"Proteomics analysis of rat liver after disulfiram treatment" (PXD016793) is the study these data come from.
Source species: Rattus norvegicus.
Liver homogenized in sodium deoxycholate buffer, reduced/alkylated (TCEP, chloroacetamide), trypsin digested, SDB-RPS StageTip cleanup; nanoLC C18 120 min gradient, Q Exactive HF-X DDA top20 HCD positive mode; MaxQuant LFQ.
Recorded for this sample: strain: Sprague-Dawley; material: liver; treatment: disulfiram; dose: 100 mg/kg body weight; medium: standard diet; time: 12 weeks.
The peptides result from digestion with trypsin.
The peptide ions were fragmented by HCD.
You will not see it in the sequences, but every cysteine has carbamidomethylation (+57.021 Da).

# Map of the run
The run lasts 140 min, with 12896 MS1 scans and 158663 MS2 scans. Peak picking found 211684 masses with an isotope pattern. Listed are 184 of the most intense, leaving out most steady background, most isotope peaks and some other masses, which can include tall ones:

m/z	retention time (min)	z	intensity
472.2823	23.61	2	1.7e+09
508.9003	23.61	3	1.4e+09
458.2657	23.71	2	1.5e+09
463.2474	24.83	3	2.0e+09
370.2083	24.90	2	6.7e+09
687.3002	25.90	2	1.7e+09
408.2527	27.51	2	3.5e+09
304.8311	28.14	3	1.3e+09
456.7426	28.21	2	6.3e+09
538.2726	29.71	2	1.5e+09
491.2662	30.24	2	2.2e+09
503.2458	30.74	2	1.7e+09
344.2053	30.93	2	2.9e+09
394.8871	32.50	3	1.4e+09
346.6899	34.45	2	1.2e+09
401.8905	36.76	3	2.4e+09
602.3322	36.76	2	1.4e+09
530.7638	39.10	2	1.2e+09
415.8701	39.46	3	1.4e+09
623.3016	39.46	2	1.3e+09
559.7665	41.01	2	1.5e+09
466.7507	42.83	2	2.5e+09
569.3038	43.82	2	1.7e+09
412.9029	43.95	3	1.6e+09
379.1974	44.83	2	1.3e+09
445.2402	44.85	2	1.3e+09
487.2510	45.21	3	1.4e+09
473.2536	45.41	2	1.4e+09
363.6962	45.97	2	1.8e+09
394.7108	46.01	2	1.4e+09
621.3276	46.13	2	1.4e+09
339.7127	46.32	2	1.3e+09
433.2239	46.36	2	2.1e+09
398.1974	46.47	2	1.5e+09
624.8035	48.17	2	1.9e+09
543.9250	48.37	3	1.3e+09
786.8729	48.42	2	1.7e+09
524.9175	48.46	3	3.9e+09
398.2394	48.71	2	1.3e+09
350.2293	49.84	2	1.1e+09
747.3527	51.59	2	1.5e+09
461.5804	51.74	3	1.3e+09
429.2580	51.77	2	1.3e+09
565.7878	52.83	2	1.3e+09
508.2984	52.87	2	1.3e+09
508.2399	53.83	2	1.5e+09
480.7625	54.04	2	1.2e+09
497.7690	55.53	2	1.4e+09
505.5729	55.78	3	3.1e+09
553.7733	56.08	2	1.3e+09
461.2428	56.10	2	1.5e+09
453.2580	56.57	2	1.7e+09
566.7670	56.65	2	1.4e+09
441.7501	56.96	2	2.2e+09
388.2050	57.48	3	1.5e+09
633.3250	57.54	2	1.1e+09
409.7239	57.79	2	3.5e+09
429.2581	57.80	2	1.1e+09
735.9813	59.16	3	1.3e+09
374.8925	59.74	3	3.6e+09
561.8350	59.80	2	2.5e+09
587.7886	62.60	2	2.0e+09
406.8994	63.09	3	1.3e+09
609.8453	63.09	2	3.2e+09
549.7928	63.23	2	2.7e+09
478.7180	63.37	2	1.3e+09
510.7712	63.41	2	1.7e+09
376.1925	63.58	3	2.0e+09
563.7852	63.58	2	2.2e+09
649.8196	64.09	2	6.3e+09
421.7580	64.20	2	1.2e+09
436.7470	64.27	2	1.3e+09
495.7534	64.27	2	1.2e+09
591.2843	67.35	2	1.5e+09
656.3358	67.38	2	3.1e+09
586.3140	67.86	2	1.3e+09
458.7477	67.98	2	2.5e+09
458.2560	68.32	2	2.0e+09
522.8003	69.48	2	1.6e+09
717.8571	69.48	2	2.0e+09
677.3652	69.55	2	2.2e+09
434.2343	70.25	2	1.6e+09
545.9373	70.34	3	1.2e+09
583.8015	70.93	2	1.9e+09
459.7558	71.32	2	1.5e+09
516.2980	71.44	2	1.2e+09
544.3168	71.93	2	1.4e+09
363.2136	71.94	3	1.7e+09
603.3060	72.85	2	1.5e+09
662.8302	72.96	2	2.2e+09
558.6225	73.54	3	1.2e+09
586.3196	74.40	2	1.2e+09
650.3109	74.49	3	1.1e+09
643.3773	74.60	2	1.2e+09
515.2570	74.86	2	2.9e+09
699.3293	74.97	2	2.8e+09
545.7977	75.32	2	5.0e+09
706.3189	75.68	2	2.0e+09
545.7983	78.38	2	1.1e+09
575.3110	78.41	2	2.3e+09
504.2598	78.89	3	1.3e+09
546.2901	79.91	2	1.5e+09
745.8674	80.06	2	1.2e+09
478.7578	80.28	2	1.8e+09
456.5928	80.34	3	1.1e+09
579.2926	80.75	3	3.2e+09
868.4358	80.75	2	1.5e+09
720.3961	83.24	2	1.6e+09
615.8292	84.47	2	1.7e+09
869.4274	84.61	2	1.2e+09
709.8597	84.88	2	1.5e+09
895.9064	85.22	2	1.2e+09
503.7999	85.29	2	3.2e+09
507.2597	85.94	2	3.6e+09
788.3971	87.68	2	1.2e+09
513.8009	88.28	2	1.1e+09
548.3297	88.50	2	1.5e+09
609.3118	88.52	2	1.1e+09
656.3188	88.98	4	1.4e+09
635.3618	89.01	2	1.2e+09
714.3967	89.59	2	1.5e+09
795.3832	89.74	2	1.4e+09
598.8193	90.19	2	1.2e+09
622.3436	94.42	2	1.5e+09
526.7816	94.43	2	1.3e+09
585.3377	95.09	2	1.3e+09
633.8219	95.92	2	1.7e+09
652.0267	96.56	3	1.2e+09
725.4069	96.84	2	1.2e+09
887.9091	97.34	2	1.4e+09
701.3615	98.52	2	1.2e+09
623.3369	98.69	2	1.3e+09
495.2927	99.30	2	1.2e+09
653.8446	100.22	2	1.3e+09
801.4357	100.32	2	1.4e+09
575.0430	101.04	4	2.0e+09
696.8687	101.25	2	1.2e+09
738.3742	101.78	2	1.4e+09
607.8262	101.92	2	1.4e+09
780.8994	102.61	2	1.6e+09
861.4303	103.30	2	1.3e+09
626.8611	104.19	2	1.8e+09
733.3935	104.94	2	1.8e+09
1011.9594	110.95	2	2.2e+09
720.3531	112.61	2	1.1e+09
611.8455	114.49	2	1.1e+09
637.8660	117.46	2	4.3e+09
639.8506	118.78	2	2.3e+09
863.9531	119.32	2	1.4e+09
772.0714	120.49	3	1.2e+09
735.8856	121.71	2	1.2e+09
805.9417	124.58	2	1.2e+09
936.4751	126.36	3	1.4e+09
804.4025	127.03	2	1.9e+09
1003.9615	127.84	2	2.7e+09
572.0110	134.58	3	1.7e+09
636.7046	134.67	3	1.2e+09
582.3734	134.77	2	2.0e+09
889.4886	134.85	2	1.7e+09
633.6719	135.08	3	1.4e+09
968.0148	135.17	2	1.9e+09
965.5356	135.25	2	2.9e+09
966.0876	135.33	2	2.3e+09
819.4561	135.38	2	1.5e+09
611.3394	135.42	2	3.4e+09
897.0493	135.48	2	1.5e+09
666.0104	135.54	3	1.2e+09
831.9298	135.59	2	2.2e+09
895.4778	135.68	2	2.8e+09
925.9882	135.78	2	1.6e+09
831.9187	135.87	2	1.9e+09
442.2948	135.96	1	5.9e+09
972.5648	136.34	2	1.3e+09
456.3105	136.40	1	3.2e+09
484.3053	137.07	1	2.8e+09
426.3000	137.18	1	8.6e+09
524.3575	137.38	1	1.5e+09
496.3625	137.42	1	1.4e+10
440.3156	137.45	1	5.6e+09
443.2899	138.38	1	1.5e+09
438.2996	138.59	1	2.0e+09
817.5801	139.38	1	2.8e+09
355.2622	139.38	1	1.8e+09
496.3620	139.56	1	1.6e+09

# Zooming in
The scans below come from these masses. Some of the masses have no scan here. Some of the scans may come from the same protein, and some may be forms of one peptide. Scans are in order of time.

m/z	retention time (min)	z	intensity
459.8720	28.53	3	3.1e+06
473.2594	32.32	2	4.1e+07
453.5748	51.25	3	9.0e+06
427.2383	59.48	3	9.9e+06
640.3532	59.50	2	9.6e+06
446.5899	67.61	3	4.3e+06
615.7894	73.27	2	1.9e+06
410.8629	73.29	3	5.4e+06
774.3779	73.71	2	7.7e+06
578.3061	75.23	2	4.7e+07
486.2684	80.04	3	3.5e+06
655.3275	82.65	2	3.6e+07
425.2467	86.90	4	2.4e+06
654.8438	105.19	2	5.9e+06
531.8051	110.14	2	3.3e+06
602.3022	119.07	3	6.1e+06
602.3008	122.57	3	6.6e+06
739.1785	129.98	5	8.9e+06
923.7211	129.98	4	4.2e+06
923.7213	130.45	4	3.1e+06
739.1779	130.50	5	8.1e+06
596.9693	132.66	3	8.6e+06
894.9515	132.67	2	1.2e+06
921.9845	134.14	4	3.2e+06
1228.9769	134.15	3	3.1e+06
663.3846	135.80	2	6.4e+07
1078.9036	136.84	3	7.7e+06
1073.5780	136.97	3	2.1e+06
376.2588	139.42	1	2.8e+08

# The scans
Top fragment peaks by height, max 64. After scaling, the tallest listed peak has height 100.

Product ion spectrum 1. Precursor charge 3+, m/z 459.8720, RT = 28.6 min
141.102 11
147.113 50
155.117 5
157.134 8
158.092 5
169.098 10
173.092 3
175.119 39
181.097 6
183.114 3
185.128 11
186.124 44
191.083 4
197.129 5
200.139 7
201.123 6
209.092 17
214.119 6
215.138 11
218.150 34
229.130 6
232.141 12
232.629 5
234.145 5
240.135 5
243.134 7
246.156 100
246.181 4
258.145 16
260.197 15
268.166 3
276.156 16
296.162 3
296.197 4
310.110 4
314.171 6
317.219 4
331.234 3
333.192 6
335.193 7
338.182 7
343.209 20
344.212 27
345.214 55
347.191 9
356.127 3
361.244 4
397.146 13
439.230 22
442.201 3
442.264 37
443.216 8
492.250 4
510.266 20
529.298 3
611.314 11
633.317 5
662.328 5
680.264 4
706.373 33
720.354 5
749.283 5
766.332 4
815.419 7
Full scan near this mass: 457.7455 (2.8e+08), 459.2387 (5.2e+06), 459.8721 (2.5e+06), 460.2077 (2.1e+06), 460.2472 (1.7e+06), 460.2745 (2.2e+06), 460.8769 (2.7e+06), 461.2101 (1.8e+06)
Assignment: DGHSPEGSTATYR
Estimated confidence: very strong
Protein: Peroxisomal membrane protein PEX14 (Pex14, Q642G4)
Annotated peaks: 175.12 -> y1 | 439.23 -> y3 | 510.27 -> y4 | 397.15 -> b4 | 611.31 -> y5 | 338.18 -> y2 | 749.28 -> b8-H2O | 158.09 -> y1-NH3 | 680.26 -> b7 | 310.11 -> b3 | 492.25 -> y4-H2O

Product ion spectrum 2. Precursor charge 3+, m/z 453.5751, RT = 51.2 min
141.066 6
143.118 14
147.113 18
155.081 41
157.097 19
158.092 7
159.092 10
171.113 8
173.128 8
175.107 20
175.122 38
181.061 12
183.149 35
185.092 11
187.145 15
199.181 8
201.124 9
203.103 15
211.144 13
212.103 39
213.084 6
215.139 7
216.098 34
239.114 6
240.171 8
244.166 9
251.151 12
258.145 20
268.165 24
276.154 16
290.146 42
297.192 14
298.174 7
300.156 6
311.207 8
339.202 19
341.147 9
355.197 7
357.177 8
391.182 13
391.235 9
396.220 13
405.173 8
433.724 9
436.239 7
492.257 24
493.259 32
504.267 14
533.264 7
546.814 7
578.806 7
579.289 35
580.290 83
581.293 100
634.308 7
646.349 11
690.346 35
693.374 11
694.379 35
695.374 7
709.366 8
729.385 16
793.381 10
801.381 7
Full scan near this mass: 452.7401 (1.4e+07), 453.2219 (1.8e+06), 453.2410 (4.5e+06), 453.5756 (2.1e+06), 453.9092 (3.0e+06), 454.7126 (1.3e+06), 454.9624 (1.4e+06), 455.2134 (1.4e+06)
Assignment: TTLLHM[Oxidation]LKDDR
Estimated confidence: very strong
Protein: Small COPII coat GTPase SAR1B (Sar1b, Q5HZY2)
Annotated peaks: 290.15 -> y2 | 175.12 -> y1 | 175.11 -> a2 | 729.39 -> y6-CH4SO | 203.10 -> b2 | 185.09 -> b2-H2O | 646.35 -> y5 | 793.38 -> y6 | 405.17 -> y3 | 533.26 -> y4 | 298.17 -> b3-H2O | 158.09 -> y1-NH3 | 578.81 -> y9++ | 546.81 -> y9-CH4SO++

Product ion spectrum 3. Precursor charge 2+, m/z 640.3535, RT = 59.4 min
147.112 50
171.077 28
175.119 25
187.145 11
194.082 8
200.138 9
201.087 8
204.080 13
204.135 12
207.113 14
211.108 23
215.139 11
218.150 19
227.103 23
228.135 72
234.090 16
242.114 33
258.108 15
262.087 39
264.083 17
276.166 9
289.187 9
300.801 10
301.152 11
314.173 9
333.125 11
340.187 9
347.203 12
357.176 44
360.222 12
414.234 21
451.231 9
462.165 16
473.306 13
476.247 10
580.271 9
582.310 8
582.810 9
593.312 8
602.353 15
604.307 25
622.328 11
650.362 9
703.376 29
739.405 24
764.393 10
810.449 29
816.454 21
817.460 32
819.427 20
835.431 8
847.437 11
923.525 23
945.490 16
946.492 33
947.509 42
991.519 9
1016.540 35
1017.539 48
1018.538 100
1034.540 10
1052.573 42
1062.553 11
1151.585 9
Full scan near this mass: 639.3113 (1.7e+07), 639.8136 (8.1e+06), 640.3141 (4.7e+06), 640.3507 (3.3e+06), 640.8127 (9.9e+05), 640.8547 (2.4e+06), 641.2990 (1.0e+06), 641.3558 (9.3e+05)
Assignment: VQELAHELAAAK
Estimated confidence: very strong
Protein: Peroxisomal membrane protein PEX14 (Pex14, Q642G4)
Annotated peaks: 228.14 -> b2 | 147.11 -> y1 | 357.18 -> b3 | 1052.57 -> y10 | 810.45 -> y8 | 739.41 -> y7 | 211.11 -> b2-NH3 | 923.53 -> y9 | 218.15 -> y2 | 602.35 -> y6 | 473.31 -> y5 | 360.22 -> y4 | 1062.55 -> b10 | 200.14 -> a2 | 314.17 -> int ELA | 289.19 -> y3 | 582.81 -> y11-NH3++ iso1 | 451.23 -> int ELAH | 991.52 -> b9 | 582.31 -> y11-NH3++
Probable second peptide in the scan: TCAELVQEATR (2+, m/z 639.31): 175.12 -> y1 | 262.09 -> b2 | 276.17 -> y2 | 347.20 -> y3 | 462.17 -> b4 | 476.25 -> y4 | 604.31 -> y5 | 703.38 -> y6 | 816.45 -> y7 | 1016.54 -> y9

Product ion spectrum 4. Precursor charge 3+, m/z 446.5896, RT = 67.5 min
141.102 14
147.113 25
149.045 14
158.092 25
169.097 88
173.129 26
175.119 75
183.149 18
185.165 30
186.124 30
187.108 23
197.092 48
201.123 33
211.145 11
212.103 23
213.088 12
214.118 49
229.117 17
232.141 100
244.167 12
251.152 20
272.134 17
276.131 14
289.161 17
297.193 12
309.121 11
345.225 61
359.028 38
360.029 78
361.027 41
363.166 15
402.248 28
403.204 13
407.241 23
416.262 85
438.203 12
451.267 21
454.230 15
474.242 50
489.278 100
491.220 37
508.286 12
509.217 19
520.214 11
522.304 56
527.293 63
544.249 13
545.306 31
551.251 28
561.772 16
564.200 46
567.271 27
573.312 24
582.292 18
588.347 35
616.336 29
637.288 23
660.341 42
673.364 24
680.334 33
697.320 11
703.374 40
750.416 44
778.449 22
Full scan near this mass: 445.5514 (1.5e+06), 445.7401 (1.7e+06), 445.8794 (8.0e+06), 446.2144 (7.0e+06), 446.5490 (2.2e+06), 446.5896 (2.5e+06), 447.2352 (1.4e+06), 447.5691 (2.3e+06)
Assignment: KPAPGALDVSLNR
Estimated confidence: very strong
Protein: COP9 signalosome complex subunit 8 (Cops8, Q6P4Z9)
Annotated peaks: 489.28 -> y4 | 175.12 -> y1 | 522.30 -> b6 | 750.42 -> b8 | 703.37 -> y6 | 588.35 -> y5 | 402.25 -> y3 | 158.09 -> y1-NH3 | 451.27 -> b5 | 289.16 -> y2 | 272.13 -> y2-NH3 | 454.23 -> int PGALD | 297.19 -> b3

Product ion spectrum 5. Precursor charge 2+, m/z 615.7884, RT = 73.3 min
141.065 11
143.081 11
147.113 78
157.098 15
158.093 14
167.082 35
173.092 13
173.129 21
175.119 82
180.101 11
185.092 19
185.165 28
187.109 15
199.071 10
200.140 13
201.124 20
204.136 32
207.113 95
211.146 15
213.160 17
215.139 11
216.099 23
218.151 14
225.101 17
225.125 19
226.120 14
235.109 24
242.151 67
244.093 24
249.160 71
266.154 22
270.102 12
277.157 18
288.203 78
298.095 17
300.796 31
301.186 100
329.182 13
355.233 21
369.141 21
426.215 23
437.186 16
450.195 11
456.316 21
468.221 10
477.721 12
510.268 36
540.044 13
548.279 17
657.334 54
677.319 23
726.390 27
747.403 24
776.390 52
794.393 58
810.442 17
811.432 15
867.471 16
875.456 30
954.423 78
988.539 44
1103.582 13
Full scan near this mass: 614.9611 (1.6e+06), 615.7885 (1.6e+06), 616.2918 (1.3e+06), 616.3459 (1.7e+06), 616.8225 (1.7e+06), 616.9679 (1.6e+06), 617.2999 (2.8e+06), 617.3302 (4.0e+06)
Assignment: YICHFSFTR
Estimated confidence: very strong
Protein: UDP-glucuronosyltransferase 1A5 (Ugt1a5, Q64638)
Annotated peaks: 175.12 -> y1 | 954.42 -> y7 | 249.16 -> a2 | 794.39 -> y6 | 657.33 -> y5 | 776.39 -> y6-H2O | 510.27 -> y4 | 277.16 -> b2 | 437.19 -> b3 | 158.09 -> y1-NH3 | 477.72 -> y7++

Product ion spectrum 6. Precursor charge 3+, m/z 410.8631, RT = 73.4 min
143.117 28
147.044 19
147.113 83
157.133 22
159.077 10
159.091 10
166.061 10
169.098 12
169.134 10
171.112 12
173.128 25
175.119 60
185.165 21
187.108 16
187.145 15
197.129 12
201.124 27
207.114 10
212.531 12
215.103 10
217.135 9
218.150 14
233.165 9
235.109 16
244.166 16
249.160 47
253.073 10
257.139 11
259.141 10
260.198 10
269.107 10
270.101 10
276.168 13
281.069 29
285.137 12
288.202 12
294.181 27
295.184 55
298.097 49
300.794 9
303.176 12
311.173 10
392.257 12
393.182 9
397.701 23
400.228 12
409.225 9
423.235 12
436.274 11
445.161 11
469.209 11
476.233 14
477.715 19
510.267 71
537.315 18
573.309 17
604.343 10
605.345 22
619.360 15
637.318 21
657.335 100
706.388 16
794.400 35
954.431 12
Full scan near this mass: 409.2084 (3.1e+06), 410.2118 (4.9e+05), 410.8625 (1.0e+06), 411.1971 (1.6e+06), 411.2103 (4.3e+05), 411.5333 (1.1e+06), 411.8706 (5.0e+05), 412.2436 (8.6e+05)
The same neutral mass as scan 5, in a different charge state and at about the same time. The peaks in common include scan 5's y1, y4, y5, y6, y7 and y7++.
Assignment: YICHFSFTR
Estimated confidence: very strong
Protein: UDP-glucuronosyltransferase 1A5 (Ugt1a5, Q64638)
Annotated peaks: 657.34 -> y5 | 510.27 -> y4 | 175.12 -> y1 | 249.16 -> a2 | 794.40 -> y6 | 397.70 -> y6++ | 477.72 -> y7++ | 276.17 -> y2 | 954.43 -> y7 | 423.24 -> y3 | 469.21 -> b7-H2O++ | 259.14 -> b2-H2O

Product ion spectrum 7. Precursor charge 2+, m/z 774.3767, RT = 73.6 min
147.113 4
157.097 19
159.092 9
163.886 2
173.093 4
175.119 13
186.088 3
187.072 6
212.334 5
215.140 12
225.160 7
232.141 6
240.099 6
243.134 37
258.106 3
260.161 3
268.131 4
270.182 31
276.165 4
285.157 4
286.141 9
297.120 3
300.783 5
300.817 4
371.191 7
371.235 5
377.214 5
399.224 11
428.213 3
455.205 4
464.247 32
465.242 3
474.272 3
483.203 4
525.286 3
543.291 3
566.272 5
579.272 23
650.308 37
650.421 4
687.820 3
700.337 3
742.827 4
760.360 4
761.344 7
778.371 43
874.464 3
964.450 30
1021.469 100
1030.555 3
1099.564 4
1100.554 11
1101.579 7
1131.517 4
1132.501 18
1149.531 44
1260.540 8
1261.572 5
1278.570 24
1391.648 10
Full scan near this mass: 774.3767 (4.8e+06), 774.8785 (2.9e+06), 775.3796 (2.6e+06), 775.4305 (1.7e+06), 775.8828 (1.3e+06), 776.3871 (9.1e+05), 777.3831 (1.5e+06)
Assignment: GVLEQGWQADSTTR
Estimated confidence: very strong
Protein: COP9 signalosome complex subunit 8 (Cops8, Q6P4Z9)
Annotated peaks: 1021.47 -> y9 | 1149.53 -> y10 | 778.37 -> y7 | 650.31 -> y6 | 243.13 -> int LE | 464.25 -> y4 | 270.18 -> b3 | 964.45 -> y8 | 1278.57 -> y11 | 579.27 -> y5 | 157.10 -> b2 | 1132.50 -> y10-NH3 | 175.12 -> y1 | 215.14 -> int LE-CO | 399.22 -> b4 | 1391.65 -> y12 | 159.09 -> immonium W | 1260.54 -> y11-H2O | 371.19 -> int LEQ | 761.34 -> y7-NH3 | 187.07 -> int AD | 240.10 -> int EQ-H2O | 377.21 -> y3 | 276.17 -> y2 | 760.36 -> y7-H2O | 1131.52 -> y10-H2O | 186.09 -> int QG | 258.11 -> int EQ | 687.82 -> y12-NH3++ | 428.21 -> int LEQG

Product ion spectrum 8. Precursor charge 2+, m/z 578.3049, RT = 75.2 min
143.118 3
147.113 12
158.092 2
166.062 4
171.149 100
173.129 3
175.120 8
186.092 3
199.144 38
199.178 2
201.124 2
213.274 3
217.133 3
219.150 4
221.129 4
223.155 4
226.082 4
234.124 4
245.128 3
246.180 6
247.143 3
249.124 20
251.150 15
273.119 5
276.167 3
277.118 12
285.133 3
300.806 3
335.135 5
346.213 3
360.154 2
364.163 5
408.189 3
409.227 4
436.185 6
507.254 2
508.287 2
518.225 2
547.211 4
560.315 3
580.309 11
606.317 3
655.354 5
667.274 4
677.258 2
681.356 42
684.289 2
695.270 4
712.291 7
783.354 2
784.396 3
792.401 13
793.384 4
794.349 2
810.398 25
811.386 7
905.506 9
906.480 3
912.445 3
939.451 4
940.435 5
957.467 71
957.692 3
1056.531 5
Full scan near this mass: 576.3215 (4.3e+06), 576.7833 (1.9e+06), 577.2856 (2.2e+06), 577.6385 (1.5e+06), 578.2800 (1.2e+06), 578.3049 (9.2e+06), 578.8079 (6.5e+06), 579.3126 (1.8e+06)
Assignment: VVFETGNYVK
Estimated confidence: very strong
Protein: UDP-glucuronosyltransferase 1A5 (Ugt1a5, Q64638)
Annotated peaks: 171.15 -> a2 | 957.47 -> y8 | 681.36 -> y6 | 199.14 -> b2 | 810.40 -> y7 | 249.12 -> int FE-CO | 277.12 -> int FE | 147.11 -> y1 | 580.31 -> y5 | 436.19 -> int TGNY | 246.18 -> y2 | 940.44 -> y8-NH3 | 335.14 -> int GNY | 1056.53 -> y9 | 273.12 -> int TGN | 939.45 -> y8-H2O | 219.15 -> int VF-CO | 346.21 -> b3 | 247.14 -> int VF

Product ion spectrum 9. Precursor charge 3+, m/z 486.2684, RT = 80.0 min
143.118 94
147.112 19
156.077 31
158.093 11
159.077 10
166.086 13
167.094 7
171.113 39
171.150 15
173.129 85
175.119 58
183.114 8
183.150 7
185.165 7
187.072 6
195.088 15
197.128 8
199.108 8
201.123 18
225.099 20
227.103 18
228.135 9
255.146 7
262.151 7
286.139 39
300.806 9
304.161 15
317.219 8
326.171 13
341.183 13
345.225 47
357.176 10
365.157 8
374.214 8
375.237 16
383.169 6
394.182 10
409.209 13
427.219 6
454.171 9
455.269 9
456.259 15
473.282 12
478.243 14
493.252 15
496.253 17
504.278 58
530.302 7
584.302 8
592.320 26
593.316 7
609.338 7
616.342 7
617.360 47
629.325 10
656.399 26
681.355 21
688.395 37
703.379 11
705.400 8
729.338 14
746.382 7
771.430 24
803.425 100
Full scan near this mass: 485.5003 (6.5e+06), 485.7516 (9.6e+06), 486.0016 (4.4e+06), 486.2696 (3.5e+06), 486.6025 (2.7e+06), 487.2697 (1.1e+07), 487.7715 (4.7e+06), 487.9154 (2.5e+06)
Assignment: GHQAVVLAPEVTVH
Estimated confidence: strong
Protein: UDP-glucuronosyltransferase 1A5 (Ugt1a5, Q64638) (or a close relative)
Annotated peaks: 156.08 -> y1 | 592.32 -> b6 | 681.36 -> y6 | 195.09 -> b2 | 493.25 -> b5 | 341.18 -> y6++ | 394.18 -> b4 | 455.27 -> y4 | 228.14 -> y4++ | 584.30 -> y5 | 705.40 -> b7 | 167.09 -> a2 | 593.32 -> b12-NH3++ | 255.15 -> y2

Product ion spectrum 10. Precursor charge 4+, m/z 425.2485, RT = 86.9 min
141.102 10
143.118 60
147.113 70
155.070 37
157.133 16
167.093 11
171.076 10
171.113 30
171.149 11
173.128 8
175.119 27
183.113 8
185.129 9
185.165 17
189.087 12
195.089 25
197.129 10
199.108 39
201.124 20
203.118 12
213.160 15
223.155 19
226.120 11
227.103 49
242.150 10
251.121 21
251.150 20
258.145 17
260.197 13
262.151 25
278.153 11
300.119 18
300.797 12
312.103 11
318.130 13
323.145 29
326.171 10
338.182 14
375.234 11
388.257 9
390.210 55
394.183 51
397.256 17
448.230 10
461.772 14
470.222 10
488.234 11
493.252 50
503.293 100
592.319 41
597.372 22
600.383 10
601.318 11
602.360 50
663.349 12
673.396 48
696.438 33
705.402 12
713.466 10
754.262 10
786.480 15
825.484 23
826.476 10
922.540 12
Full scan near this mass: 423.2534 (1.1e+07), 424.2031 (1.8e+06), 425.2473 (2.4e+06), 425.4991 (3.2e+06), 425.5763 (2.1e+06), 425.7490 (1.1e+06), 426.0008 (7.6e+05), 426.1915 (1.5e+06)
Compared with scan 9, this peptide measures about 241.18 Da heavier. The peaks in common include scan 9's b2, b4, b5, b6 and b7. Shifted by that mass, divided by the ion's charge: scan 9's y1 to 397.26 (y3 here), y4 to 696.44 (y6 here), y5 to 825.48 (y7 here), y6 to 922.54 (y8 here), y6++ to 461.77 (y8++ here).
Assignment: GHQAVVLAPEVTVHIK
Estimated confidence: very strong
Protein: UDP-glucuronosyltransferase 1A5 (Ugt1a5, Q64638) (or a close relative)
Annotated peaks: 147.11 -> y1 | 394.18 -> b4 | 493.25 -> b5 | 592.32 -> b6 | 696.44 -> y6 | 323.15 -> b3 | 195.09 -> b2 | 825.48 -> y7 | 597.37 -> y5 | 397.26 -> y3 | 461.77 -> y8++ | 338.18 -> int TVH | 260.20 -> y2 | 705.40 -> b7 | 922.54 -> y8 | 663.35 -> int PEVTVH | 167.09 -> a2 | 326.17 -> int PEV

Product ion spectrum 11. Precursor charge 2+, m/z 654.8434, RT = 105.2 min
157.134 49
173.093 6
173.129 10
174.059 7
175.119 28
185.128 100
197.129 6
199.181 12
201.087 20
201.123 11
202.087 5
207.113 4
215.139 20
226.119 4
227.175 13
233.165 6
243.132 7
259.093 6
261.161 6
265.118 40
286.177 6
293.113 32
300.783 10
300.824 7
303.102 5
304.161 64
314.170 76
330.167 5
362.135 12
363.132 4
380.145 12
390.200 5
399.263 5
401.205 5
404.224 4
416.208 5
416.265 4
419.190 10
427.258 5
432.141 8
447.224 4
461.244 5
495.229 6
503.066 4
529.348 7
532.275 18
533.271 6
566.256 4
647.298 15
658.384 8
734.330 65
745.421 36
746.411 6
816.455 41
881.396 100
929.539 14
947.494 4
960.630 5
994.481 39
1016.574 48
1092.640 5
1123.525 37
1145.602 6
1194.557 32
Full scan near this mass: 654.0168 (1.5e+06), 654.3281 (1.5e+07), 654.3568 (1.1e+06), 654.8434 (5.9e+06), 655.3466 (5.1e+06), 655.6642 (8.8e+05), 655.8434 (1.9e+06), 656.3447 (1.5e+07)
Assignment: YESLASELLQR
Estimated confidence: very strong
Protein: UDP-glucuronosyltransferase 1A5 (Ugt1a5, Q64638) (or a close relative)
Annotated peaks: 1016.57 -> y9 | 816.46 -> y7 | 265.12 -> a2 | 745.42 -> y6 | 293.11 -> b2 | 175.12 -> y1 | 929.54 -> y8 | 380.15 -> b3 | 362.14 -> b3-H2O | 658.38 -> y5 | 529.35 -> y4 | 1145.60 -> y10 | 330.17 -> int ESL | 401.21 -> int ESLA | 416.27 -> y3
Probable second peptide in the scan: IAELFSDLDER (2+, m/z 654.33): 185.13 -> b2 | 304.16 -> y2 | 314.17 -> b3 | 419.19 -> y3 | 427.26 -> b4 | 532.28 -> y4 | 647.30 -> y5 | 734.33 -> y6 | 881.40 -> y7 | 994.48 -> y8 | 1123.53 -> y9 | 1194.56 -> y10

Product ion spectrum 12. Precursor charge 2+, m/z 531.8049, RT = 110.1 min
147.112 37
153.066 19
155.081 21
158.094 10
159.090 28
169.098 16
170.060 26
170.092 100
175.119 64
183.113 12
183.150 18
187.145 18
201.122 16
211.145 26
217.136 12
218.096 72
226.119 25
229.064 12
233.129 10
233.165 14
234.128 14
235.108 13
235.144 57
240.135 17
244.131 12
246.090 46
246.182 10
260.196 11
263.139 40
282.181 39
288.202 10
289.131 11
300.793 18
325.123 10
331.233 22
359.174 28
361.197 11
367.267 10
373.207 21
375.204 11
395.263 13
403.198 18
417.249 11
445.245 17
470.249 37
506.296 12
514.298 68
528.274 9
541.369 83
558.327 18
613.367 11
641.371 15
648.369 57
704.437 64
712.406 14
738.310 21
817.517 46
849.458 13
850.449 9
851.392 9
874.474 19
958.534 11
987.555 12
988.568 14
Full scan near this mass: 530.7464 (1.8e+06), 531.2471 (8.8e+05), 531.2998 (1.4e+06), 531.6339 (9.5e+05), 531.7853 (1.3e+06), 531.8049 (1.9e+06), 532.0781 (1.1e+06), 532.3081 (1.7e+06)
Assignment: NMLYPLALK
Estimated confidence: very strong
Protein: UDP-glucuronosyltransferase 1A5 (Ugt1a5, Q64638)
Annotated peaks: 541.37 -> y5 | 218.10 -> a2 | 704.44 -> y6 | 817.52 -> y7 | 246.09 -> b2 | 282.18 -> int PLA | 147.11 -> y1 | 359.17 -> b3 | 331.23 -> y3 | 445.25 -> int YPLA | 395.26 -> int PLAL | 229.06 -> b2-NH3 | 260.20 -> y2

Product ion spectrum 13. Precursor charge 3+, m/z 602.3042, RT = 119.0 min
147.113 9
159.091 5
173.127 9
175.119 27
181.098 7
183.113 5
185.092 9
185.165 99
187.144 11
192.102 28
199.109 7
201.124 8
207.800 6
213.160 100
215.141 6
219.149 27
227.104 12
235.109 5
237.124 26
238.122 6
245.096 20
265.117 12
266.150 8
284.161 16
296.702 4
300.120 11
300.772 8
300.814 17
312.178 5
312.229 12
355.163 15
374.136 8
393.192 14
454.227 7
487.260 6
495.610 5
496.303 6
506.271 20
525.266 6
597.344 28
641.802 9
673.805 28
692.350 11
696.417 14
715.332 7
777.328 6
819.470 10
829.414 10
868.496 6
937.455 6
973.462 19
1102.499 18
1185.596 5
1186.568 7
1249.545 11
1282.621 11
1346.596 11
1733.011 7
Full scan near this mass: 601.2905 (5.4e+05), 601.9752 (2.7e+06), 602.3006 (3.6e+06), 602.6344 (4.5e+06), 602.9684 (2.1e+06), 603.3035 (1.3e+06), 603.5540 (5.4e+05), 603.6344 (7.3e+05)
Assignment: VLVFPM[Oxidation]EGSHWLSMR
Estimated confidence: strong
Protein: UDP-glucuronosyltransferase 1A5 (Ugt1a5, Q64638) (or a close relative)
Annotated peaks: 213.16 -> b2 | 185.17 -> a2 | 673.81 -> y11++ | 175.12 -> y1 | 245.10 -> int PM[Oxidation] | 506.27 -> y4 | 973.46 -> y8 | 1102.50 -> y9 | 393.19 -> y3 | 312.23 -> b3 | 1249.55 -> y10 | 692.35 -> y5 | 1346.60 -> y11 | 829.41 -> y6 | 173.13 -> int LS-CO | 641.80 -> y11-CH4SO++ | 201.12 -> int LS | 374.14 -> int PM[Oxidation]E | 183.11 -> int LS-H2O | 159.09 -> immonium W

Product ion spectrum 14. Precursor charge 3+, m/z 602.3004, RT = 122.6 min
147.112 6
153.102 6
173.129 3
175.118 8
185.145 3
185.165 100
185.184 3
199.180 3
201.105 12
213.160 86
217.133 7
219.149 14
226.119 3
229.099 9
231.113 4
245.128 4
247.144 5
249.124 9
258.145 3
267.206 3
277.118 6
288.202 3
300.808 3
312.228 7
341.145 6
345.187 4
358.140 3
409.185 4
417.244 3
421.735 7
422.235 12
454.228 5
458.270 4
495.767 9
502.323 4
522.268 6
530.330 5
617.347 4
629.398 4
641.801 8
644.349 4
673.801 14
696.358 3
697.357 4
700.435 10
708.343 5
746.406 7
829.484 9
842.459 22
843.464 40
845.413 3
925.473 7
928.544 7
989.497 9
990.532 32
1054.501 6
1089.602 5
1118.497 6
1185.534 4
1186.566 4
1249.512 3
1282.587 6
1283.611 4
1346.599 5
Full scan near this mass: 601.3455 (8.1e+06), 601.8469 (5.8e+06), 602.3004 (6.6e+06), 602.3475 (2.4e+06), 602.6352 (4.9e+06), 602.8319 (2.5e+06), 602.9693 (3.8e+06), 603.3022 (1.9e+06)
Same precursor as scan 13, but 4 min later. A modification may sit on another residue here, which would move the fragments between the two sites. Shared peaks include that scan's b2, b3, y1, y11 and y11++.
Assignment: VLVFPMEGSHWLSM[Oxidation]R
Estimated confidence: very strong
Protein: UDP-glucuronosyltransferase 1A5 (Ugt1a5, Q64638) (or a close relative)
Annotated peaks: 185.17 -> a2 | 213.16 -> b2 | 673.80 -> y11++ | 641.80 -> y11-CH4SO++ | 175.12 -> y1 | 312.23 -> b3 | 1282.59 -> y11-CH4SO | 1054.50 -> y9-CH4SO | 1118.50 -> y9 | 522.27 -> y4 | 708.34 -> y5 | 1346.60 -> y11 | 409.19 -> y3 | 644.35 -> y5-CH4SO | 345.19 -> y3-CH4SO | 1283.61 -> b11 | 458.27 -> y4-CH4SO | 845.41 -> y6 | 358.14 -> int PME
Probable second peptide in the scan: EFVEAVLELR (2+, m/z 602.83): 277.12 -> b2 | 288.20 -> y2 | 417.24 -> y3 | 530.33 -> y4 | 629.40 -> y5 | 700.44 -> y6 | 928.54 -> y8

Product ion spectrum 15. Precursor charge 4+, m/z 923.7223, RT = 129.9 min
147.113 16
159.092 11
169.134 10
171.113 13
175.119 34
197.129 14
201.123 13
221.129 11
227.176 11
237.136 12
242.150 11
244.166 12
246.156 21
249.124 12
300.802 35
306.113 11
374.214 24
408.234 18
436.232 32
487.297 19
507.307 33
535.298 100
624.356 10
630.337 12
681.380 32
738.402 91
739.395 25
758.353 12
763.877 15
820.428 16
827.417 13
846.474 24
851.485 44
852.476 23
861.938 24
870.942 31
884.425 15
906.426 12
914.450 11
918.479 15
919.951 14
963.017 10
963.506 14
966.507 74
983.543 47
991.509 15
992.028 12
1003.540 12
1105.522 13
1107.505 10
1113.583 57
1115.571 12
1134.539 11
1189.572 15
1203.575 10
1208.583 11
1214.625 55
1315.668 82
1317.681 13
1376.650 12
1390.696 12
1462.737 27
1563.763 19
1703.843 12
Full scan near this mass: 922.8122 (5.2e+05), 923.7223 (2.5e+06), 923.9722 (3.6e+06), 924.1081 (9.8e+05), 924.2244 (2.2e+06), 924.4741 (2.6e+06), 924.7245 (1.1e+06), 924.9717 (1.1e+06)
Assignment: LGQHVPTLHPTSEELTIAGM[Oxidation]TFTTFDLGGHLQAR
Estimated confidence: very strong
Protein: Small COPII coat GTPase SAR1B (Sar1b, Q5HZY2)
Annotated peaks: 535.30 -> b5 | 738.40 -> y7 | 1315.67 -> y12 | 966.51 -> y9 | 1113.58 -> y10 | 1214.63 -> y11 | 983.54 -> b9 | 851.49 -> y8 | 175.12 -> y1 | 681.38 -> y6 | 436.23 -> b4 | 870.94 -> b16++ | 1462.74 -> y13 | 861.94 -> b16-H2O++ | 374.21 -> y3 | 846.47 -> b8 | 246.16 -> y2 | 487.30 -> y4 | 1563.76 -> y14 | 408.23 -> a4 | 820.43 -> b15++ | 884.43 -> y16++ | 763.88 -> b14++ | 918.48 -> b17-H2O++ | 991.51 -> b19++ | 197.13 -> int VP | 919.95 -> y17++ | 171.11 -> b2 | 1115.57 -> b21++ | 1703.84 -> y16-CH4SO | 237.14 -> int HV | 249.12 -> int TF | 221.13 -> int TF-CO | 306.11 -> int GM[Oxidation]T | 242.15 -> int LQ | 1203.58 -> y22-H2O++ | 624.36 -> y5 | 963.02 -> b18++ | 169.13 -> int VP-CO

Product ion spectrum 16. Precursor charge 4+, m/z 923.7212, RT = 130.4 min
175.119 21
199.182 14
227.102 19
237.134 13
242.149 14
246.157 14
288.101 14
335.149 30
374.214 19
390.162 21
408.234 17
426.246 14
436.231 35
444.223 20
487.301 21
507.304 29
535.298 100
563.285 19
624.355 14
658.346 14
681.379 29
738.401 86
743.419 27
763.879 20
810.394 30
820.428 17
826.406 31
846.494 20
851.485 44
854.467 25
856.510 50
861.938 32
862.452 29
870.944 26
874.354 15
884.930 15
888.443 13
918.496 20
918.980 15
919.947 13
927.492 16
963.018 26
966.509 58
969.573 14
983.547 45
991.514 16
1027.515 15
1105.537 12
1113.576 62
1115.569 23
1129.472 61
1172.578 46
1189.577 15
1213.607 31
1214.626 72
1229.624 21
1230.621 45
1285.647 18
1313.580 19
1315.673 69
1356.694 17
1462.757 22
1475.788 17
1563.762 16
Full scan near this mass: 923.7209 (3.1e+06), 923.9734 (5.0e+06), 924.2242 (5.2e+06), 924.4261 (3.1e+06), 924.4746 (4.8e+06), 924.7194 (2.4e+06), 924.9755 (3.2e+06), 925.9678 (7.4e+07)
Same precursor as scan 15. Shared peaks include scan 15's y7, y8, y9, y10, y11, y12, y13 and y17++.
Assignment: LGQHVPTLHPTSEELTIAGM[Oxidation]TFTTFDLGGHLQAR
Estimated confidence: very strong
Protein: Small COPII coat GTPase SAR1B (Sar1b, Q5HZY2)
Annotated peaks: 535.30 -> b5 | 738.40 -> y7 | 1214.63 -> y11 | 1315.67 -> y12 | 1113.58 -> y10 | 966.51 -> y9 | 983.55 -> b9 | 1230.62 -> b23-H2O++ | 851.49 -> y8 | 436.23 -> b4 | 861.94 -> b16-H2O++ | 507.30 -> a5 | 681.38 -> y6 | 870.94 -> b16++ | 963.02 -> b18++ | 1115.57 -> b21++ | 1462.76 -> y13 | 175.12 -> y1 | 487.30 -> y4 | 763.88 -> b14++ | 918.50 -> b17-H2O++ | 846.49 -> b8 | 374.21 -> y3 | 408.23 -> a4 | 820.43 -> b15++ | 991.51 -> b19++ | 927.49 -> b17++ | 918.98 -> b17-NH3++ | 624.36 -> y5 | 658.35 -> y12++ | 246.16 -> y2 | 426.25 -> y8++ | 242.15 -> int LQ | 919.95 -> y17++ | 237.13 -> int HV
Probable second peptide in the scan: RPYGVGLLIAGYDDM[Oxidation]GPHVFQTCPSANYFDCR (4+, m/z 923.93): 335.15 -> y2 | 743.42 -> b7 | 856.51 -> b8 | 874.35 -> y6 | 1129.47 -> y9

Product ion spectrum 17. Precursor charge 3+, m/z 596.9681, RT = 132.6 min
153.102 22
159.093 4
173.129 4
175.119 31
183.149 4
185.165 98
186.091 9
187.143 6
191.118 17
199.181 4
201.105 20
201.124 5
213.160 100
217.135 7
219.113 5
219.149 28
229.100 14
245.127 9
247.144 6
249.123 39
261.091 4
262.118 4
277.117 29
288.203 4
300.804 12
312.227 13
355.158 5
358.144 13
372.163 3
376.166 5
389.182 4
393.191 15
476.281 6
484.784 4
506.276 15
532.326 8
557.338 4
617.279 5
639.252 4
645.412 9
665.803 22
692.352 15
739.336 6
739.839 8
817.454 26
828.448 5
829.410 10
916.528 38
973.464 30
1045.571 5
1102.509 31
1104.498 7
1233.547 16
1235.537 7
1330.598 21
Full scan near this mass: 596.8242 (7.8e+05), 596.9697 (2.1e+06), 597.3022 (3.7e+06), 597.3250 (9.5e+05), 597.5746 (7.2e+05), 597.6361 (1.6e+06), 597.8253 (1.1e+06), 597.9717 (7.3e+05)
Compared with scan 14, the neutral mass is about 16.00 Da lighter. Recurring here: that scan's b2, b3 and y1. Moved by the same mass: that scan's y3 to 393.19, y4 to 506.28, y5 to 692.35, y6 to 829.41, y9 to 1102.51.
Assignment: VLVFPMEGSHWLSMR
Estimated confidence: very strong
Protein: UDP-glucuronosyltransferase 1A5 (Ugt1a5, Q64638) (or a close relative)
Annotated peaks: 213.16 -> b2 | 185.17 -> a2 | 1102.51 -> y9 | 175.12 -> y1 | 973.46 -> y8 | 219.15 -> int VF-CO | 665.80 -> y11++ | 1330.60 -> y11 | 201.11 -> int PM-CO | 1233.55 -> y10 | 692.35 -> y5 | 393.19 -> y3 | 506.28 -> y4 | 229.10 -> int PM | 312.23 -> b3 | 358.14 -> int PME | 829.41 -> y6 | 245.13 -> y4-NH3++ | 739.84 -> y12++ iso1 | 247.14 -> int VF | 739.34 -> y12++ | 617.28 -> y10++ | 201.12 -> int LS | 376.17 -> y3-NH3 | 159.09 -> immonium W | 639.25 -> int PMEGSH | 261.09 -> int ME | 173.13 -> int LS-CO
Probable second peptide in the scan: FEVGDIMLIR (2+, m/z 596.82): 277.12 -> b2 | 288.20 -> y2 | 532.33 -> y4 | 645.41 -> y5 | 817.45 -> y7 | 916.53 -> y8 | 1045.57 -> y9

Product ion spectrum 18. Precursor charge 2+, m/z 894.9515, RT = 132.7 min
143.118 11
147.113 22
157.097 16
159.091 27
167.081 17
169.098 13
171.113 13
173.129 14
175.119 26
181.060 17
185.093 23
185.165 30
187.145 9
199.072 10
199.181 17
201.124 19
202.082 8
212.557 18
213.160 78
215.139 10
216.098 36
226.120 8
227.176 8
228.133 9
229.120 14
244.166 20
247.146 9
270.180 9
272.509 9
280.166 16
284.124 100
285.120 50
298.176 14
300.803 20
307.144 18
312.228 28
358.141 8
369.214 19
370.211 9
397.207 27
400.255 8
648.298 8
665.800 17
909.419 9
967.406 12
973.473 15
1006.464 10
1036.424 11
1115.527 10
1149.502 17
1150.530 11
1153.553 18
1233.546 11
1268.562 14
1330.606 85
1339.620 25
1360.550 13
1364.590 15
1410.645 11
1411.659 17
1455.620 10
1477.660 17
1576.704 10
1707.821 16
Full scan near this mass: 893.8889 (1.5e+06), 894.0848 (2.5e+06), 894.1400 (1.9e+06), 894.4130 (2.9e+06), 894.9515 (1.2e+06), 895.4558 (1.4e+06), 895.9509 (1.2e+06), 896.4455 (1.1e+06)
Same neutral mass as scan 17, at another charge and at about the same time. Shared peaks include that scan's b2, b3, y1, y8, y10, y11 and y11++.
Assignment: VLVFPMEGSHWLSMR
Estimated confidence: strong
Protein: UDP-glucuronosyltransferase 1A5 (Ugt1a5, Q64638) (or a close relative)
Annotated peaks: 1330.61 -> y11 | 213.16 -> b2 | 185.17 -> a2 | 312.23 -> b3 | 159.09 -> immonium W | 175.12 -> y1 | 665.80 -> y11++ | 1477.66 -> y12 | 973.47 -> y8 | 1233.55 -> y10 | 358.14 -> int PME

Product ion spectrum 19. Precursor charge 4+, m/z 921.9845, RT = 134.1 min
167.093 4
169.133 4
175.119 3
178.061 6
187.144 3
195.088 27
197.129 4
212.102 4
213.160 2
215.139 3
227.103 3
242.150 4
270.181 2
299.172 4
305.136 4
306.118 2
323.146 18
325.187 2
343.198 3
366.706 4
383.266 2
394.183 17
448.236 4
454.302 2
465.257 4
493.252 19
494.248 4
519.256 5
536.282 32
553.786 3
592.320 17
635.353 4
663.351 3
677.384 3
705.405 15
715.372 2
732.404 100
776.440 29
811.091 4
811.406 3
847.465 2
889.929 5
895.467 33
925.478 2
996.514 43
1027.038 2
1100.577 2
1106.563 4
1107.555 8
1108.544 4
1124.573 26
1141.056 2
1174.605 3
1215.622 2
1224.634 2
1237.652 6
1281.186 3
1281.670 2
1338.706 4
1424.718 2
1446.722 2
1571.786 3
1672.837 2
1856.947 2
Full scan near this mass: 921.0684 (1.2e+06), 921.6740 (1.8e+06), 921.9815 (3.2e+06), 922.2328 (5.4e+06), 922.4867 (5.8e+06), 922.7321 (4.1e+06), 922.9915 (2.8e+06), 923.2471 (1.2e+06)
Relative to scan 10, the neutral mass is about 1986.94 Da heavier. The peaks in common include that scan's b2, b3, b4, b5, b6 and b7.
Assignment: GHQAVVLAPEVTVHIKEEDFFTLQTYPVPYTR
Estimated confidence: very strong
Protein: UDP-glucuronosyltransferase 1A5 (Ugt1a5, Q64638)
Annotated peaks: 732.40 -> y6 | 996.51 -> y8 | 895.47 -> y7 | 536.28 -> y4 | 776.44 -> b8 | 195.09 -> b2 | 1124.57 -> y9 | 493.25 -> b5 | 323.15 -> b3 | 592.32 -> b6 | 394.18 -> b4 | 705.41 -> b7 | 1107.56 -> y9-NH3 | 1237.65 -> y10 | 519.26 -> y4-NH3 | 1106.56 -> y9-H2O | 167.09 -> a2 | 169.13 -> int PV-CO | 635.35 -> y5 | 197.13 -> int PV | 1338.71 -> y11 | 448.24 -> y7++ | 242.15 -> int LQ | 366.71 -> y6++ | 305.14 -> b3-H2O | 465.26 -> a5 | 299.17 -> int QAV | 175.12 -> y1 | 187.14 -> int TL-CO | 663.35 -> int PEVTVH | 227.10 -> int PE | 343.20 -> int TLQ | 553.79 -> y9-H2O++ | 215.14 -> int TL | 1100.58 -> b20++ | 1446.72 -> y24-NH3++ | 325.19 -> int TLQ-H2O | 306.12 -> b3-NH3 | 383.27 -> int AVVL | 270.18 -> int AVV | 1224.63 -> b22++ | 1027.04 -> b19++ | 1215.62 -> b22-H2O++ | 213.16 -> int VL | 715.37 -> y6-NH3

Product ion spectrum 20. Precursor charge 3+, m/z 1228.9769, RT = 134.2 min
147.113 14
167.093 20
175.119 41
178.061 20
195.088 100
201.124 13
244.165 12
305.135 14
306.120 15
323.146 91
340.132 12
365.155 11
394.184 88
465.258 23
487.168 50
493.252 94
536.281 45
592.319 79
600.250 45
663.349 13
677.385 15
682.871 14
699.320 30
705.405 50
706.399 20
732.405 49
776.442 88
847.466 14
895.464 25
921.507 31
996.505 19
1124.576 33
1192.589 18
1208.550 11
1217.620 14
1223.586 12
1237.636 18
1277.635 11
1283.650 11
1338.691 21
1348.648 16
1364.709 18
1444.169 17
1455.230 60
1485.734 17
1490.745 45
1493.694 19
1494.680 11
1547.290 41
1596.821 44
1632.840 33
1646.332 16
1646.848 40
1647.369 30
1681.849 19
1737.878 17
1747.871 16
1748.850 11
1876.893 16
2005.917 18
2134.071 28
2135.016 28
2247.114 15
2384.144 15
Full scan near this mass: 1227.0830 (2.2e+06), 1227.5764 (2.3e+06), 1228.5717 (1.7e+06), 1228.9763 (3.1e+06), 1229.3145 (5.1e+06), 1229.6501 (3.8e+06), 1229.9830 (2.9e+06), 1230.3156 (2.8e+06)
The same neutral mass as scan 19, at another charge and at about the same time. The peaks in common include scan 19's y1, y4, y6, y7, y8, y9, y10 and y11.
Assignment: GHQAVVLAPEVTVHIKEEDFFTLQTYPVPYTR
Estimated confidence: very strong
Protein: UDP-glucuronosyltransferase 1A5 (Ugt1a5, Q64638)
Annotated peaks: 195.09 -> b2 | 493.25 -> b5 | 323.15 -> b3 | 394.18 -> b4 | 776.44 -> b8 | 592.32 -> b6 | 1455.23 -> y24++ | 705.41 -> b7 | 732.41 -> y6 | 536.28 -> y4 | 1490.75 -> y25++ | 1596.82 -> y27++ | 1547.29 -> y26++ | 175.12 -> y1 | 1124.58 -> y9 | 1632.84 -> y13 | 2134.07 -> y17 | 895.46 -> y7 | 465.26 -> a5 | 1338.69 -> y11 | 167.09 -> a2 | 996.51 -> y8 | 2005.92 -> y16 | 1192.59 -> y19++ | 1237.64 -> y10 | 1876.89 -> y15 | 1747.87 -> y14 | 2247.11 -> y18 | 306.12 -> b3-NH3 | 305.14 -> b3-H2O | 201.12 -> int VT | 663.35 -> int PEVTVH | 1283.65 -> y21-H2O++

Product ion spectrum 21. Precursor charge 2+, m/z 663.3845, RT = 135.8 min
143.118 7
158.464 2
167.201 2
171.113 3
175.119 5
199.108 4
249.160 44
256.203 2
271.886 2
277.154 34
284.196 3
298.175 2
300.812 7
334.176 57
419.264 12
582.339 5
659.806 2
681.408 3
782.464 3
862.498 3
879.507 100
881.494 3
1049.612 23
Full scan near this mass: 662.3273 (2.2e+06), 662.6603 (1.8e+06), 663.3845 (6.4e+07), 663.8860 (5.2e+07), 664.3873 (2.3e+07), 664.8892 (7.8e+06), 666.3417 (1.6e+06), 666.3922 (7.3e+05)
Assignment: YLGIPTVFFLR
Estimated confidence: very strong
Protein: UDP-glucuronosyltransferase 1A5 (Ugt1a5, Q64638)
Annotated peaks: 879.51 -> y7 | 334.18 -> b3 | 249.16 -> a2 | 277.15 -> b2 | 1049.61 -> y9 | 143.12 -> int LG-CO | 582.34 -> y4 | 175.12 -> y1 | 199.11 -> int PT | 681.41 -> y5 | 171.11 -> int LG | 284.20 -> int LGI | 298.18 -> int PTV

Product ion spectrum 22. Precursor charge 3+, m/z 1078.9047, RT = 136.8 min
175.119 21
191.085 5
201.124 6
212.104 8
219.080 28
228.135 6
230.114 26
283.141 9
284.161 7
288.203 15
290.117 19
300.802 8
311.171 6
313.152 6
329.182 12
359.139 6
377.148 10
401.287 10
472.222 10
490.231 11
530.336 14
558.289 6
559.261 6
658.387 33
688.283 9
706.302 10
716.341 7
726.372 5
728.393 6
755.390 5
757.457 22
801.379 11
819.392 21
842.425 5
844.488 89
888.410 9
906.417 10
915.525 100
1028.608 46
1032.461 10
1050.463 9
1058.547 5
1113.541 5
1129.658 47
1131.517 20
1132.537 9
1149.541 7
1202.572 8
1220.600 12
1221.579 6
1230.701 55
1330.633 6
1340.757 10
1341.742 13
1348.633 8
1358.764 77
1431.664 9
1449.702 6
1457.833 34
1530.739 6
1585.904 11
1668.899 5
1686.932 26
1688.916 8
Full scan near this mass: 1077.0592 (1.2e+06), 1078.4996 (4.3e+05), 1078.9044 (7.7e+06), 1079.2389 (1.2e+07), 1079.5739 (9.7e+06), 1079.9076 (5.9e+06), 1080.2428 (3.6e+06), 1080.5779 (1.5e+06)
Assignment: M[Oxidation]AASLSELSGSVAQTVTQVQTTLASVQELLR
Estimated confidence: very strong
Protein: Peroxisomal membrane protein PEX14 (Pex14, Q642G4)
Annotated peaks: 915.53 -> y8 | 844.49 -> y7 | 1358.76 -> y12 | 1230.70 -> y11 | 1129.66 -> y10 | 1028.61 -> y9 | 1457.83 -> y13 | 658.39 -> y5 | 219.08 -> b2 | 1686.93 -> y15 | 230.11 -> int QT | 757.46 -> y6 | 175.12 -> y1 | 819.39 -> b8 | 1131.52 -> b12-H2O | 290.12 -> b3 | 288.20 -> y2 | 530.34 -> y4 | 1341.74 -> y12-NH3 | 329.18 -> int QTV | 1220.60 -> b13 | 490.23 -> b5 | 801.38 -> b8-H2O | 1585.90 -> y14 | 706.30 -> b7 | 472.22 -> b5-H2O | 906.42 -> b9 | 1032.46 -> b11-H2O | 401.29 -> y3 | 1340.76 -> y12-H2O | 377.15 -> b4 | 1431.66 -> b15-H2O | 1050.46 -> b11 | 888.41 -> b9-H2O | 1348.63 -> b14 | 212.10 -> int QT-H2O | 1202.57 -> b13-H2O | 1149.54 -> b12 | 311.17 -> int QTV-H2O | 313.15 -> b4-CH4SO | 228.14 -> int QV | 1330.63 -> b14-H2O | 1449.70 -> b15 | 1530.74 -> b16-H2O | 359.14 -> b4-H2O | 559.26 -> b6-H2O | 201.12 -> int SL | 755.39 -> b8-CH4SO | 842.43 -> b9-CH4SO | 1668.90 -> y15-H2O | 191.09 -> a2

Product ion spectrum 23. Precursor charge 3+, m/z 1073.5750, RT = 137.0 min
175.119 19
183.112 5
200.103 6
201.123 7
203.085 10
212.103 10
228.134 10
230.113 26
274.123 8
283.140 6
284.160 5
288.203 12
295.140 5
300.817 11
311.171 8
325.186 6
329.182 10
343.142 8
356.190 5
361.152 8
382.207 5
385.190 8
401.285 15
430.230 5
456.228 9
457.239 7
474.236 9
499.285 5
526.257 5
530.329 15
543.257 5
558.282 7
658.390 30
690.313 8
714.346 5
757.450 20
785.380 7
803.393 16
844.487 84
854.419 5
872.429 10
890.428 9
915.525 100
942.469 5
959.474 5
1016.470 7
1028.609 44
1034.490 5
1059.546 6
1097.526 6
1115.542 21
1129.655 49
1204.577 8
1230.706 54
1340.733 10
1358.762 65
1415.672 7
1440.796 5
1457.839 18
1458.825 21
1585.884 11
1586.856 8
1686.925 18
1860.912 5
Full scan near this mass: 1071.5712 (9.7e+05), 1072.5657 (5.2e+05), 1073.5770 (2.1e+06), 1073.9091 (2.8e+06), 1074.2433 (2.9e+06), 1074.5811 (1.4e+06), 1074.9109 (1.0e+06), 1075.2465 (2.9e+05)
Against scan 22, the neutral mass is about 15.99 Da lighter. Shared peaks include that scan's y8, y9, y10, y11, y12, y13, y14 and y15. Shifted by that mass: that scan's b2 to 203.09, b3 to 274.12, b4 to 361.15, b5 to 474.24, b7 to 690.31.
Assignment: MAASLSELSGSVAQTVTQVQTTLASVQELLR
Estimated confidence: very strong
Protein: Peroxisomal membrane protein PEX14 (Pex14, Q642G4)
Annotated peaks: 915.53 -> y8 | 844.49 -> y7 | 1358.76 -> y12 | 1230.71 -> y11 | 1129.66 -> y10 | 1028.61 -> y9 | 658.39 -> y5 | 230.11 -> int QT | 1115.54 -> b12-H2O | 757.45 -> y6 | 175.12 -> y1 | 1457.84 -> y13 | 1686.93 -> y15 | 803.39 -> b8 | 401.29 -> y3 | 530.33 -> y4 | 288.20 -> y2 | 1585.88 -> y14 | 872.43 -> b9-H2O | 1340.73 -> y12-H2O | 329.18 -> int QTV | 228.13 -> int QV | 203.09 -> b2 | 212.10 -> int QT-H2O | 474.24 -> b5 | 456.23 -> b5-H2O | 890.43 -> b9 | 274.12 -> b3 | 690.31 -> b7 | 1204.58 -> b13 | 361.15 -> b4 | 311.17 -> int QTV-H2O | 343.14 -> b4-H2O | 457.24 -> int TQVQ | 201.12 -> int SL | 1016.47 -> b11-H2O | 1415.67 -> b15-H2O | 785.38 -> b8-H2O | 200.10 -> int AQ | 1034.49 -> b11 | 1440.80 -> y13-NH3 | 430.23 -> int QTVT | 356.19 -> int QVQ | 1860.91 -> b19 | 543.26 -> b6-H2O | 183.11 -> int SL-H2O

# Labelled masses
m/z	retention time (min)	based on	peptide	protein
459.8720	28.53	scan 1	DGHSPEGSTATYR	Pex14
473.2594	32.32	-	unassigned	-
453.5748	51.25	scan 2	TTLLHM[Oxidation]LKDDR	Sar1b
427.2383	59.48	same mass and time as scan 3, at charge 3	VQELAHELAAAK	Pex14
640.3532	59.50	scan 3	VQELAHELAAAK	Pex14
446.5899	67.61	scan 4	KPAPGALDVSLNR	Cops8
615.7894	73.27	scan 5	YICHFSFTR	Ugt1a5
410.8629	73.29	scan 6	YICHFSFTR	Ugt1a5
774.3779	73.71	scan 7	GVLEQGWQADSTTR	Cops8
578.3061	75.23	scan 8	VVFETGNYVK	Ugt1a5
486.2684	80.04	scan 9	GHQAVVLAPEVTVH	Ugt1a5 (or a close relative)
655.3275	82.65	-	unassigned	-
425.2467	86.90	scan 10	GHQAVVLAPEVTVHIK	Ugt1a5 (or a close relative)
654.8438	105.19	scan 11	YESLASELLQR	Ugt1a5 (or a close relative)
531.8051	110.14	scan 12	NMLYPLALK	Ugt1a5
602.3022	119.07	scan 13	VLVFPM[Oxidation]EGSHWLSMR	Ugt1a5 (or a close relative)
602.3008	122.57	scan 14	VLVFPMEGSHWLSM[Oxidation]R	Ugt1a5 (or a close relative)
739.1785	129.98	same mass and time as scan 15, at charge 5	LGQHVPTLHPTSEELTIAGM[Oxidation]TFTTFDLGGHLQAR	Sar1b
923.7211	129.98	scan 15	LGQHVPTLHPTSEELTIAGM[Oxidation]TFTTFDLGGHLQAR	Sar1b
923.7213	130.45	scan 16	LGQHVPTLHPTSEELTIAGM[Oxidation]TFTTFDLGGHLQAR	Sar1b
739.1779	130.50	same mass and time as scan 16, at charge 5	LGQHVPTLHPTSEELTIAGM[Oxidation]TFTTFDLGGHLQAR	Sar1b
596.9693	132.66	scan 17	VLVFPMEGSHWLSMR	Ugt1a5 (or a close relative)
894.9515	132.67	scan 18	VLVFPMEGSHWLSMR	Ugt1a5 (or a close relative)
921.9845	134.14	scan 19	GHQAVVLAPEVTVHIKEEDFFTLQTYPVPYTR	Ugt1a5
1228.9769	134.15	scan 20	GHQAVVLAPEVTVHIKEEDFFTLQTYPVPYTR	Ugt1a5
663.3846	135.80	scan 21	YLGIPTVFFLR	Ugt1a5
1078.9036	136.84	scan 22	M[Oxidation]AASLSELSGSVAQTVTQVQTTLASVQELLR	Pex14
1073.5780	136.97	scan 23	MAASLSELSGSVAQTVTQVQTTLASVQELLR	Pex14
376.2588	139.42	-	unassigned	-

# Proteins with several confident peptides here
- Scans 1, 3, 22 and 23: 3 peptides of Peroxisomal membrane protein PEX14 (Pex14, Q642G4). These scans cover residues 148-178, 184-195 and 279-291 of its 376 residues.
- Scans 2, 15 and 16: 2 peptides of Small COPII coat GTPase SAR1B (Sar1b, Q5HZY2). These scans cover residues 39-83 of its 198 residues.
- Scans 4 and 7: 2 peptides of COP9 signalosome complex subunit 8 (Cops8, Q6P4Z9). These scans cover residues 147-160 and 166-178 of its 209 residues.
- Scans 5, 6, 8, 9, 10, 11, 12, 13, 14, 17, 18, 19, 20 and 21: 9 peptides of UDP-glucuronosyltransferase 1A5 (Ugt1a5, Q64638). These scans cover residues 28-42, 52-83, 96-105, 161-171 and 210-238 of its 531 residues. 4 of the peptides could also come from a close relative.